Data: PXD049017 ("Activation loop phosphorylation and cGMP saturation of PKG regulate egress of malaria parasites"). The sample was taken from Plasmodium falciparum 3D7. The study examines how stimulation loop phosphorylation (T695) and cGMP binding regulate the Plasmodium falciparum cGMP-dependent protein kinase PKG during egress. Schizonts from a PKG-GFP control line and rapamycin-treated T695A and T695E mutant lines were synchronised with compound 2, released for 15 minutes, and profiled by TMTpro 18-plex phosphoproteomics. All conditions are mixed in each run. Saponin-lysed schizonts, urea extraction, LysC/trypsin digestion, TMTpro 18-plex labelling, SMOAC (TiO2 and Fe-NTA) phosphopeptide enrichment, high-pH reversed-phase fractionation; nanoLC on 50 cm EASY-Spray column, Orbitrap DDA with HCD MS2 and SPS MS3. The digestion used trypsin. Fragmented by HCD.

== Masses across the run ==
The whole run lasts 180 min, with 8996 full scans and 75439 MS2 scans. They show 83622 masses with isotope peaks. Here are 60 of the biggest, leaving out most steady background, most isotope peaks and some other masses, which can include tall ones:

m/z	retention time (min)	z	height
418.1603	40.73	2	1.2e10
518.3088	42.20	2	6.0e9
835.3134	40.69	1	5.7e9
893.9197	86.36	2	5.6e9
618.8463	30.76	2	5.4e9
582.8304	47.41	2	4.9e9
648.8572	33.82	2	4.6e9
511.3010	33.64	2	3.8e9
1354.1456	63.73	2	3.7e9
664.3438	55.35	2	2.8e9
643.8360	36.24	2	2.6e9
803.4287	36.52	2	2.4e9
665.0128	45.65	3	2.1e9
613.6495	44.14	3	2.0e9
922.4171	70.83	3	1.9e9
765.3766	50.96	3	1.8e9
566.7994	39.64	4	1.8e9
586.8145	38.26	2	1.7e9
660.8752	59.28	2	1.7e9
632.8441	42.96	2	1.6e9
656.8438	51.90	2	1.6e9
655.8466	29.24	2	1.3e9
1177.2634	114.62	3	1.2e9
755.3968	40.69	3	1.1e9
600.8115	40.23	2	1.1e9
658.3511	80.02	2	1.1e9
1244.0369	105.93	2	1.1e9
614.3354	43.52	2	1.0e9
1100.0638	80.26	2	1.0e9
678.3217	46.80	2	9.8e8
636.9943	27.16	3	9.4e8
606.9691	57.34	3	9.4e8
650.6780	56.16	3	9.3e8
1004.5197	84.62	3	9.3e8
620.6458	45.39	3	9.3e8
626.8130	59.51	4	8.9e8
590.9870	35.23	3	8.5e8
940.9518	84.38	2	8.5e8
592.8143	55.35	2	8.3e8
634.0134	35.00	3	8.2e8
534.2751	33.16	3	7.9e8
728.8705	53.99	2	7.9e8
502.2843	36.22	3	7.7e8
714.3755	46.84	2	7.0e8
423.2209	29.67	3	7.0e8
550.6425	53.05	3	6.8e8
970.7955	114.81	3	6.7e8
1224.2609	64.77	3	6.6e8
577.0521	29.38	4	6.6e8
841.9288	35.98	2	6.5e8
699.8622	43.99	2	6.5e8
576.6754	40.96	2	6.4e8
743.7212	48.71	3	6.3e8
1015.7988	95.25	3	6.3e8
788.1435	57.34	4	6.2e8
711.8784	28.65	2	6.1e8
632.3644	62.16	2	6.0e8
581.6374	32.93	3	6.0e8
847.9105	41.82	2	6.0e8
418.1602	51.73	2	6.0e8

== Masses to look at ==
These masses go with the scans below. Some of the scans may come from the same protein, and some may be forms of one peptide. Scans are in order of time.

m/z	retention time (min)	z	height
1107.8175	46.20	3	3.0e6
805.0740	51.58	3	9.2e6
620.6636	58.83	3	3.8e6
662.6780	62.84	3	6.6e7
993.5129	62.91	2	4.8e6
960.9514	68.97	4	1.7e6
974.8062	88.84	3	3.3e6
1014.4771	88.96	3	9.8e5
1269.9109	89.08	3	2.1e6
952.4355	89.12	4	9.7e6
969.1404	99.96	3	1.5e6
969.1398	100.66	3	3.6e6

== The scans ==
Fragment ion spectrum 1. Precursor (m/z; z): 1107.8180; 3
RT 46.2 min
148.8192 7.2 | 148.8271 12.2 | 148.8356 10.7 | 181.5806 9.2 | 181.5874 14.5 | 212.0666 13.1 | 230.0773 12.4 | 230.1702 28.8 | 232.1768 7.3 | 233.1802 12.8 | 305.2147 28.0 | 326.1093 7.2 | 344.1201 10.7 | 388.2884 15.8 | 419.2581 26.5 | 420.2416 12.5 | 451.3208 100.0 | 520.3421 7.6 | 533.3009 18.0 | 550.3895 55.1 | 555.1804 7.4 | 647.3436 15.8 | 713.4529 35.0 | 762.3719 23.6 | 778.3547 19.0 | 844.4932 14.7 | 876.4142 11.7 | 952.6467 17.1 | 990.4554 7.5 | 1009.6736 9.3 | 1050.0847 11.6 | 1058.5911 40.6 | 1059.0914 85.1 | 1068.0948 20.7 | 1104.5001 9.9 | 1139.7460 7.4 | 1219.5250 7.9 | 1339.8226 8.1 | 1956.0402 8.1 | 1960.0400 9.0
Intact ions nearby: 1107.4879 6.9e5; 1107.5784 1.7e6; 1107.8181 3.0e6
Peptide: (tmtpro)-NNNDNNNDNNDNNDNNNDNMYVK(tmtpro) via the M+1 peak, 85%
Identified fragments: 230.0773 int. ND; 305.2147 cleaved tag; 344.1201 int. NND; 419.2581 b1; 451.3208 y1; 533.3009 b2; 550.3895 y2; 647.3436 b3; 713.4529 y3; 762.3719 b4; 844.4932 y4; 876.4142 b5; 990.4554 b6; 1104.5001 b7; 1219.5250 b8

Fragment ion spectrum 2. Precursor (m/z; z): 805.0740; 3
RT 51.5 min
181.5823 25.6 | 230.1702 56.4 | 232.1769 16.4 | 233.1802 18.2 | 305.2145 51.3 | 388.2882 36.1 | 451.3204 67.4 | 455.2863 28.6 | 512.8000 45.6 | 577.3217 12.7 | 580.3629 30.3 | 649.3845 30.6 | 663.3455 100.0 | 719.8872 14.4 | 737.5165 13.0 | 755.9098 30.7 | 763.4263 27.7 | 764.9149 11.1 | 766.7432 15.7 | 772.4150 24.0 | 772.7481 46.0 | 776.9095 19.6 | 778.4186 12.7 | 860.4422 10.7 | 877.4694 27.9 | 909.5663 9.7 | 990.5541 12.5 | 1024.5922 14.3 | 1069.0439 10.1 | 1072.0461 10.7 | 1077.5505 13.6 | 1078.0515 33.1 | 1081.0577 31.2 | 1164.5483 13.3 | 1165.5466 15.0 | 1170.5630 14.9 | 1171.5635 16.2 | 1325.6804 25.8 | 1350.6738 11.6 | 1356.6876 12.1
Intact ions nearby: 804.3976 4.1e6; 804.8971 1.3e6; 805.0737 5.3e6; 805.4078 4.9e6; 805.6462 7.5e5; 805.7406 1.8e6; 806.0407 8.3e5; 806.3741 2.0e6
Peptide: (tmtpro)-K(tmtpro)GDDEGDINNS(ph)EK(tmtpro), 99%
Identified fragments: 305.2145 cleaved tag; 451.3204 y1; 455.2863 b3²⁺; 512.8000 b4²⁺; 577.3217 b5²⁺; 580.3629 y2; 649.3845 y3-H3PO4; 663.3455 b7²⁺; 719.8872 b8²⁺; 737.5165 b1; 763.4263 y4-H3PO4; 772.4150 parent-H3PO4³⁺; 772.7481 parent-H3PO4³⁺ isotope; 776.9095 b9²⁺; 877.4694 y5-H3PO4; 909.5663 b3; 990.5541 y6-H3PO4; 1024.5922 b4; 1325.6804 b7

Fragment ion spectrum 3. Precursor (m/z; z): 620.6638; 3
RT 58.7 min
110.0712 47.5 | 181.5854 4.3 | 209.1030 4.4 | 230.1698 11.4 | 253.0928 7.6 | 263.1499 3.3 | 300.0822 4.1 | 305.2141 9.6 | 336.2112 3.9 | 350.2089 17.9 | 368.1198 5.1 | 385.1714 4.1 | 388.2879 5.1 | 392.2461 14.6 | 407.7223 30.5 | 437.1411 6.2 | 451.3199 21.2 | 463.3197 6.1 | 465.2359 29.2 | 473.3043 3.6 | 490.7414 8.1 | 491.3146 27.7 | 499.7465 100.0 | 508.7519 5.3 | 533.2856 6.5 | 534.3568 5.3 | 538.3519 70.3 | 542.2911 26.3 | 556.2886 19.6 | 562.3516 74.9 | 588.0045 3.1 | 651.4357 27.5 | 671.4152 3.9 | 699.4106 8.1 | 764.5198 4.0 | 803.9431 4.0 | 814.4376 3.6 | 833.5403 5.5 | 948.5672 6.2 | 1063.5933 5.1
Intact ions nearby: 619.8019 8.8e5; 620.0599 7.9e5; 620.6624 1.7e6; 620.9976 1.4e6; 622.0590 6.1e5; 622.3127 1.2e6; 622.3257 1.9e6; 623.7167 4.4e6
Peptide: (tmtpro)-SVAHDDS(ph)LISK(tmtpro), 99%
Identified fragments: 110.0712 immonium H; 209.1030 int. AH; 253.0928 int. HD; 305.2141 cleaved tag; 350.2089 b4²⁺; 368.1198 int. HDD; 392.2461 b1; 407.7223 b5²⁺; 451.3199 y1; 463.3197 a2; 465.2359 b6²⁺; 473.3043 b2-H2O; 491.3146 b2; 499.7465 b7-H3PO4²⁺; 534.3568 a3; 538.3519 y2; 556.2886 b8-H3PO4²⁺; 562.3516 b3; 588.0045 parent-H3PO4³⁺; 651.4357 y3; 671.4152 a4; 699.4106 b4; 764.5198 y4; 814.4376 b5; 833.5403 y5-H3PO4; 948.5672 y6-H3PO4; 1063.5933 y7-H3PO4

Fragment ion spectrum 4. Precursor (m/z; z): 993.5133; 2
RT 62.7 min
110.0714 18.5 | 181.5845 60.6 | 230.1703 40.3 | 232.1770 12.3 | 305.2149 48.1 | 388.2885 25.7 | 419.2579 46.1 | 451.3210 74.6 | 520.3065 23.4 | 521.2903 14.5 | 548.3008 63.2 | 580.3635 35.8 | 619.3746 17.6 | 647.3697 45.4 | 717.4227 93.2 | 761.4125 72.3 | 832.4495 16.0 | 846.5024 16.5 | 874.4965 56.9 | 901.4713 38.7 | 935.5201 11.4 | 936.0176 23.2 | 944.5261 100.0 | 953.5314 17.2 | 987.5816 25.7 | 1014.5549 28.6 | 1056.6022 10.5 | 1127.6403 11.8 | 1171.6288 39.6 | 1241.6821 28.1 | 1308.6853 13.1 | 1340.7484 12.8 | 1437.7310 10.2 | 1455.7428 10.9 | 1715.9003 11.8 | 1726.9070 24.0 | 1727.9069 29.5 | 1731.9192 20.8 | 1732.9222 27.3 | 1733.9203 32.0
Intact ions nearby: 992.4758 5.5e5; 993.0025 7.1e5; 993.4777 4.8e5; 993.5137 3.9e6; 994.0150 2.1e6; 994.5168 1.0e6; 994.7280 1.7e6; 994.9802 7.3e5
Peptide: (tmtpro)-NEVNLIS(ph)DHEK(tmtpro), 99%
Identified fragments: 110.0714 immonium H; 305.2149 cleaved tag; 419.2579 b1; 451.3210 y1; 520.3065 a2; 548.3008 b2; 580.3635 y2; 619.3746 a3; 647.3697 b3; 717.4227 y3; 761.4125 b4; 832.4495 y4; 846.5024 a5; 874.4965 b5; 901.4713 y5-H3PO4; 944.5261 parent-H3PO4²⁺; 987.5816 b6; 1014.5549 y6-H3PO4; 1056.6022 b7-H3PO4; 1127.6403 y7-H3PO4; 1171.6288 b8-H3PO4; 1241.6821 y8-H3PO4; 1308.6853 b9-H3PO4; 1340.7484 y9-H3PO4; 1437.7310 b10-H3PO4

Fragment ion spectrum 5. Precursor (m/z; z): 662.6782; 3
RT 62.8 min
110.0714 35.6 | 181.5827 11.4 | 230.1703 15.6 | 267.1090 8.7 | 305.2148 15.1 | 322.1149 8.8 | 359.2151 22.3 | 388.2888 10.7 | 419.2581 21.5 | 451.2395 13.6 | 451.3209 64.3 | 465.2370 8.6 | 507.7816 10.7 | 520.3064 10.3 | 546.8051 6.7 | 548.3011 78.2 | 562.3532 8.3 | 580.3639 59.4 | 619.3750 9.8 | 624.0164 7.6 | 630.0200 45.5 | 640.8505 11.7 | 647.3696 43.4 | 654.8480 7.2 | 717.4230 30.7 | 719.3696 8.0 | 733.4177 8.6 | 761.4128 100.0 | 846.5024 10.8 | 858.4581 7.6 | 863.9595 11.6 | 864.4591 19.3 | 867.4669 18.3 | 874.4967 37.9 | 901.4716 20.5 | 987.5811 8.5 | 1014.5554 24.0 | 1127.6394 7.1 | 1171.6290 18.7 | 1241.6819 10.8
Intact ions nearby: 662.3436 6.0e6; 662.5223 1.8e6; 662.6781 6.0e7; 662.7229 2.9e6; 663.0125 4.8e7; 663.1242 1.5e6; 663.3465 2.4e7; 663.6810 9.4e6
The same neutral mass as scan 4, in a different charge state and at about the same time. The peaks in common include that scan's b2, b3, b4, b5, b6, y1, y2 and y3.
Peptide: (tmtpro)-NEVNLIS(ph)DHEK(tmtpro), 99%
Identified fragments: 110.0714 immonium H; 267.1090 int. HE; 305.2148 cleaved tag; 359.2151 y3²⁺; 419.2581 b1; 451.2395 y5-H3PO4²⁺; 451.3209 y1; 507.7816 y6-H3PO4²⁺; 520.3064 a2; 548.3011 b2; 562.3532 y2-H2O; 580.3639 y2; 619.3750 a3; 630.0200 parent-H3PO4³⁺; 647.3696 b3; 654.8480 b9-H3PO4²⁺; 717.4230 y3; 719.3696 b10-H3PO4²⁺; 733.4177 a4; 761.4128 b4; 846.5024 a5; 874.4967 b5; 901.4716 y5-H3PO4; 987.5811 b6; 1014.5554 y6-H3PO4; 1127.6394 y7-H3PO4; 1171.6290 b8-H3PO4; 1241.6819 y8-H3PO4

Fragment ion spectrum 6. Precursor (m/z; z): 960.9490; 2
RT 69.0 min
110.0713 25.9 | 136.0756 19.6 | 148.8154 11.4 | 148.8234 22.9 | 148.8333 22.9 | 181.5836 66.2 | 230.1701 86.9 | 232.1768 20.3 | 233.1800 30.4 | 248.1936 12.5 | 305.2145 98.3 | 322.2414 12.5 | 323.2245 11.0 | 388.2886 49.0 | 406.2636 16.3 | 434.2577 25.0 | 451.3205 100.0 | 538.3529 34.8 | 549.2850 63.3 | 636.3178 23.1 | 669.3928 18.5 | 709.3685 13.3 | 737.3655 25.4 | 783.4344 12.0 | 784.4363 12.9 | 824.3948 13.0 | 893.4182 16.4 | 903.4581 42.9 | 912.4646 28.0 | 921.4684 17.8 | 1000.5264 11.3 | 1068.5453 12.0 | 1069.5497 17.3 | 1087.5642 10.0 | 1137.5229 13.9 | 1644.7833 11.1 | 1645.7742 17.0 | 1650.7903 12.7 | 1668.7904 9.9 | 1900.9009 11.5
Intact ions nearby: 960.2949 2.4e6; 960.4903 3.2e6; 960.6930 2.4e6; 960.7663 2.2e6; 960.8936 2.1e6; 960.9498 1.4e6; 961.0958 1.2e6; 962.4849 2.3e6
Peptide: (tmtpro)-EDSTSS(ph)FNMSK(tmtpro), 90% or (tmtpro)-EDSTS(ph)SFNMSK(tmtpro), 10%
Identified fragments (best match): 305.2145 cleaved tag; 406.2636 a1; 434.2577 b1; 451.3205 y1; 538.3529 y2; 549.2850 b2; 636.3178 b3; 669.3928 y3; 709.3685 a4; 737.3655 b4; 783.4344 y4; 824.3948 b5; 893.4182 b6-H3PO4

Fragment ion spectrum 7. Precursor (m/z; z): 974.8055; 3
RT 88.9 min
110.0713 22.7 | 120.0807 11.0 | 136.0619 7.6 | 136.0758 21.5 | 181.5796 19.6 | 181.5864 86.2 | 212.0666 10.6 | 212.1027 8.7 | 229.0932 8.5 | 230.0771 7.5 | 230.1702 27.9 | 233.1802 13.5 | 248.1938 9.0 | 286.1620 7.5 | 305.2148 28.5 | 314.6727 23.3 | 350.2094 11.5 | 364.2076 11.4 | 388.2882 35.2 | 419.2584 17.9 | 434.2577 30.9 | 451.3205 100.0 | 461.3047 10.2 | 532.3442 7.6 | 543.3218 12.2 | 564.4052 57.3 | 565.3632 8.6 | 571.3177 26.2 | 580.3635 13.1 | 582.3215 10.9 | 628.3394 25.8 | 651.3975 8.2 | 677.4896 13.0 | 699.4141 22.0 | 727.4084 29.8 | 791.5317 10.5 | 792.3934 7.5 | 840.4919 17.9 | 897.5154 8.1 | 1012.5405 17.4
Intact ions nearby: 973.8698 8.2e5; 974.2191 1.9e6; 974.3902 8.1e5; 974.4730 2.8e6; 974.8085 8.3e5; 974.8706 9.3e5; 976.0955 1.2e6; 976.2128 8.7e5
Peptide: (tmtpro)-EHGVLGN(deam)GM(ox)NES(ph)FENNNLIK(tmtpro) via the M+1 peak, 85%
Identified fragments: 110.0713 immonium H; 120.0807 immonium F; 229.0932 int. NN; 230.0771 int. GN(deam)G; 286.1620 b2²⁺; 305.2148 cleaved tag; 314.6727 b3²⁺; 364.2076 b4²⁺; 434.2577 b1; 451.3205 y1; 543.3218 a2; 564.4052 y2; 571.3177 b2; 628.3394 b3; 677.4896 y3; 699.4141 a4; 727.4084 b4; 791.5317 y4; 840.4919 b5; 897.5154 b6; 1012.5405 b7

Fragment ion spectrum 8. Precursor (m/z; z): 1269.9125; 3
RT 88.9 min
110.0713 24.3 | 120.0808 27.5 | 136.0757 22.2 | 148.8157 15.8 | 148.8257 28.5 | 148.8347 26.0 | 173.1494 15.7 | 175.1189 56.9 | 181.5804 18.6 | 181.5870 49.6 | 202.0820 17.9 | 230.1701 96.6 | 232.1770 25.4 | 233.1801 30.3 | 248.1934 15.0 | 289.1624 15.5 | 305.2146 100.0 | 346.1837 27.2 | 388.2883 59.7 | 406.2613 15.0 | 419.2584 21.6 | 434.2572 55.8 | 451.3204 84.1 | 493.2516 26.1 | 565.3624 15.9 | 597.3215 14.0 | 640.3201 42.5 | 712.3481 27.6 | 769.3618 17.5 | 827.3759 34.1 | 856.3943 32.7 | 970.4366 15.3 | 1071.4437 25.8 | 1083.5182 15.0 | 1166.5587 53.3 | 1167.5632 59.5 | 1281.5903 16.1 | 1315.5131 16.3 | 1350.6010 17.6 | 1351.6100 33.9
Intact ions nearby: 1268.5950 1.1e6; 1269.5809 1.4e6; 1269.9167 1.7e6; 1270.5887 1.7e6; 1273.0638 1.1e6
Peptide: (tmtpro)-EYDDEDEDK(tmtpro)K(tmtpro)DS(ph)DM(ox)LNSEFFGNR via the M+1 peak, 99%
Identified fragments: 120.0808 immonium F; 136.0757 immonium Y; 175.1189 y1; 289.1624 y2; 305.2146 cleaved tag; 346.1837 y3; 406.2613 a1; 434.2572 b1; 493.2516 y4; 597.3215 b2; 640.3201 y5; 712.3481 b3; 769.3618 y6; 827.3759 b4; 856.3943 y7; 970.4366 y8; 1071.4437 b6; 1083.5182 y9; 1166.5587 y10-CH4SO; 1167.5632 y10-CH4SO isotope; 1281.5903 y11-CH4SO; 1315.5131 b8

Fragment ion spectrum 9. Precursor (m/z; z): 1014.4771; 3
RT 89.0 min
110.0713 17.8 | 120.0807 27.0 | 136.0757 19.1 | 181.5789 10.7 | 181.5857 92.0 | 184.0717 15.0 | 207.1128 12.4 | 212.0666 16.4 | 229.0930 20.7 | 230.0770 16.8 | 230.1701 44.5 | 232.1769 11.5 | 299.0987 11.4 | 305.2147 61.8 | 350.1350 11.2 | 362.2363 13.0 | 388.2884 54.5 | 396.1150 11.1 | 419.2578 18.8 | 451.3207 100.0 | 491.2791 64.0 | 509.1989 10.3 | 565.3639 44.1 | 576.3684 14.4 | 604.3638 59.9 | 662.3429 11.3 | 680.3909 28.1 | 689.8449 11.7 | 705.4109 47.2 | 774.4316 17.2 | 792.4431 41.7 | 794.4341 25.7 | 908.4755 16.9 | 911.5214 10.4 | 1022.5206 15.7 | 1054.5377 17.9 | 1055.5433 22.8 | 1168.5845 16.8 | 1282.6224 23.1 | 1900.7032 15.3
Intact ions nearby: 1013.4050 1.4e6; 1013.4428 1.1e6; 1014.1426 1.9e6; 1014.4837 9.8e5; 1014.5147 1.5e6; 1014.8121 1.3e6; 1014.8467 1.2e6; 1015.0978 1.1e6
Peptide: (tmtpro)-GEITSFDNNINNS(ph)DLNNNDNK(tmtpro) via the M+1 peak, 95%
Identified fragments: 120.0807 immonium F; 229.0930 int. NN; 230.0770 int. DN; 305.2147 cleaved tag; 350.1350 int. SFD; 362.2363 b1; 396.1150 int. S(ph)DL; 451.3207 y1; 491.2791 b2; 565.3639 y2; 576.3684 a3; 604.3638 b3; 680.3909 y3; 705.4109 b4; 774.4316 b5-H2O; 792.4431 b5; 794.4341 y4; 908.4755 y5; 1022.5206 y6; 1054.5377 b7; 1055.5433 b7 isotope; 1168.5845 b8; 1282.6224 b9

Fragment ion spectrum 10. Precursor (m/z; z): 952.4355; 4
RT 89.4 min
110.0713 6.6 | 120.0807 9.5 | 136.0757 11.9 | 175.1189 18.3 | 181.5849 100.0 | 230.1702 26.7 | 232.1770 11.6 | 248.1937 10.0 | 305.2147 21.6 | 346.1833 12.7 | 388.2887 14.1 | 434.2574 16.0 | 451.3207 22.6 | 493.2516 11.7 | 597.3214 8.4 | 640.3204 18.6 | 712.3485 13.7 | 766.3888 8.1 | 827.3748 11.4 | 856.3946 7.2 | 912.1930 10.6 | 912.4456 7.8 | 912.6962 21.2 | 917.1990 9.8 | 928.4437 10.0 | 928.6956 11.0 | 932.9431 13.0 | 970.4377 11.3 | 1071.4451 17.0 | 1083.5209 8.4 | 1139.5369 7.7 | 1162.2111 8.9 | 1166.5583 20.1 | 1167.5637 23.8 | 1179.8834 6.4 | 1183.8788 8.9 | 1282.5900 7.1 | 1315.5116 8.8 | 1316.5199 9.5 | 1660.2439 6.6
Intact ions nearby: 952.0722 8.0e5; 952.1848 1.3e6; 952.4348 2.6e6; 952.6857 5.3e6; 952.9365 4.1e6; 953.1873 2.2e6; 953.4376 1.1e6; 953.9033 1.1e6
Peptide: (tmtpro)-EYDDEDEDK(tmtpro)K(tmtpro)DS(ph)DM(ox)LNSEFFGNR, 99%
Identified fragments: 120.0807 immonium F; 136.0757 immonium Y; 175.1189 y1; 305.2147 cleaved tag; 346.1833 y3; 434.2574 b1; 493.2516 y4; 597.3214 b2; 640.3204 y5; 712.3485 b3; 827.3748 b4; 856.3946 y7; 970.4377 y8; 1071.4451 b6; 1083.5209 y9; 1166.5583 y10-CH4SO; 1167.5637 y10-CH4SO isotope; 1315.5116 b8; 1316.5199 b8 isotope

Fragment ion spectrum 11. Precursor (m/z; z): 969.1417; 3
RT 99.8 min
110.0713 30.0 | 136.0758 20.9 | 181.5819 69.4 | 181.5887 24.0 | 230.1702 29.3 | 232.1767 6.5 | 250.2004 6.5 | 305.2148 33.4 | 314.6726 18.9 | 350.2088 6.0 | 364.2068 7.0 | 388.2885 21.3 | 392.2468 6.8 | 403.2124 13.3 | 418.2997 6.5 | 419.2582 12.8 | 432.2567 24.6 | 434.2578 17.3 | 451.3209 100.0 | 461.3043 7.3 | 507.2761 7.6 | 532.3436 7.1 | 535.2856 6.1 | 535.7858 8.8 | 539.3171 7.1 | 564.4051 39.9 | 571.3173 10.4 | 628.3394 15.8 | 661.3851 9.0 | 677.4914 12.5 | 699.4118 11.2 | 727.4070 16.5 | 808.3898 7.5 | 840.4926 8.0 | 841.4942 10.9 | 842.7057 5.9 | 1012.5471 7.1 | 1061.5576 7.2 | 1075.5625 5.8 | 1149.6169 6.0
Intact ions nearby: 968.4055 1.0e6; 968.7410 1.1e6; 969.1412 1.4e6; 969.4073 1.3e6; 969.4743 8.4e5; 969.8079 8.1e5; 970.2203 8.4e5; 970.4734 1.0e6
Peptide: (tmtpro)-EHGVLGN(deam)GMNES(ph)FENNNLIK(tmtpro), 90%
Identified fragments: 110.0713 immonium H; 305.2148 cleaved tag; 314.6726 b3²⁺; 364.2068 b4²⁺; 434.2578 b1; 451.3209 y1; 535.2856 b8²⁺; 564.4051 y2; 571.3173 b2; 628.3394 b3; 677.4914 y3; 699.4118 a4; 727.4070 b4; 840.4926 b5; 1012.5471 b7

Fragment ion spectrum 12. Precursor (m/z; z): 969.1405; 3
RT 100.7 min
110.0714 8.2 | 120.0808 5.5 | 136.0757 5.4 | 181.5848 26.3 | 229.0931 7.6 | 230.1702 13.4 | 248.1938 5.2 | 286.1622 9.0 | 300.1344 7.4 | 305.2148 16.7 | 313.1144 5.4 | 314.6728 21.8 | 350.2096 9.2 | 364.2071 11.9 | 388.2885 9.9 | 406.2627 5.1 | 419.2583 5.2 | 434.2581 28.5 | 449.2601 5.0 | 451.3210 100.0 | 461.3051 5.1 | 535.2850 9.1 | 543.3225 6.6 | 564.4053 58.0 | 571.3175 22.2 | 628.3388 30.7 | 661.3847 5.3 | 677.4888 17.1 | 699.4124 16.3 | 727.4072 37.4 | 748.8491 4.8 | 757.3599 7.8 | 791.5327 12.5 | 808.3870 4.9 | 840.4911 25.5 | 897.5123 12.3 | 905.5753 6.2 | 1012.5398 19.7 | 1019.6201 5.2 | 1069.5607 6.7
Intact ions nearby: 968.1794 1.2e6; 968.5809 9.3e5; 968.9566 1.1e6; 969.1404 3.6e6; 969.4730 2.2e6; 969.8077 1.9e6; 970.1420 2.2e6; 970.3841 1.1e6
Same precursor as scan 11. Shared peaks include scan 11's b4, b4²⁺, b5, b7, b8²⁺, y1, y2 and y3.
Peptide: (tmtpro)-EHGVLGN(deam)GMNES(ph)FENNNLIK(tmtpro), 90%
Identified fragments: 110.0714 immonium H; 120.0808 immonium F; 229.0931 int. NN; 286.1622 b2²⁺; 305.2148 cleaved tag; 314.6728 b3²⁺; 364.2071 b4²⁺; 406.2627 a1; 434.2581 b1; 449.2601 b6²⁺; 451.3210 y1; 535.2850 b8²⁺; 543.3225 a2; 564.4053 y2; 571.3175 b2; 628.3388 b3; 677.4888 y3; 699.4124 a4; 727.4072 b4; 791.5327 y4; 840.4911 b5; 897.5123 b6; 905.5753 y5; 1012.5398 b7; 1019.6201 y6; 1069.5607 b8

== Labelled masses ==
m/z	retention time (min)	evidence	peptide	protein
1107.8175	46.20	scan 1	(tmtpro)-NNNDNNNDNNDNNDNNNDNMYVK(tmtpro) via the M+1 peak	HECT-type E3 ubiquitin transferase (C0H4K6)
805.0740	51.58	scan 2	(tmtpro)-K(tmtpro)GDDEGDINNS(ph)EK(tmtpro)	HECT-type E3 ubiquitin transferase (C0H4K6)
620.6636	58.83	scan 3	(tmtpro)-SVAHDDS(ph)LISK(tmtpro)	HECT-type E3 ubiquitin transferase (C0H4K6)
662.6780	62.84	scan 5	(tmtpro)-NEVNLIS(ph)DHEK(tmtpro)	HECT-type E3 ubiquitin transferase (C0H4K6)
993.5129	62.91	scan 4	(tmtpro)-NEVNLIS(ph)DHEK(tmtpro)	HECT-type E3 ubiquitin transferase (C0H4K6)
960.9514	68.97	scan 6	(tmtpro)-EDSTSS(ph)FNMSK(tmtpro) (site uncertain)	HECT-type E3 ubiquitin transferase (C0H4K6)
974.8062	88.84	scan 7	(tmtpro)-EHGVLGN(deam)GM(ox)NES(ph)FENNNLIK(tmtpro) via the M+1 peak	HECT-type E3 ubiquitin transferase (C0H4K6)
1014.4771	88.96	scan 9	(tmtpro)-GEITSFDNNINNS(ph)DLNNNDNK(tmtpro) via the M+1 peak	HECT-type E3 ubiquitin transferase (C0H4K6)
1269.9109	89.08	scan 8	(tmtpro)-EYDDEDEDK(tmtpro)K(tmtpro)DS(ph)DM(ox)LNSEFFGNR via the M+1 peak	HECT-type E3 ubiquitin transferase (C0H4K6)
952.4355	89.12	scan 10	(tmtpro)-EYDDEDEDK(tmtpro)K(tmtpro)DS(ph)DM(ox)LNSEFFGNR	HECT-type E3 ubiquitin transferase (C0H4K6)
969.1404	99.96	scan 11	(tmtpro)-EHGVLGN(deam)GMNES(ph)FENNNLIK(tmtpro)	HECT-type E3 ubiquitin transferase (C0H4K6)
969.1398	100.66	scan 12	(tmtpro)-EHGVLGN(deam)GMNES(ph)FENNNLIK(tmtpro)	HECT-type E3 ubiquitin transferase (C0H4K6)

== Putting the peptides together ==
- Scans 1, 2, 3, 4, 5, 6, 7, 8, 9, 10, 11 and 12: 8 peptides of HECT-type E3 ubiquitin transferase (PF3D7_0704600, C0H4K6). These scans cover residues 1624-1647, 1859-1869, 1894-1916, 2257-2276, 2283-2314 and 3117-3139 of its 3893 residues.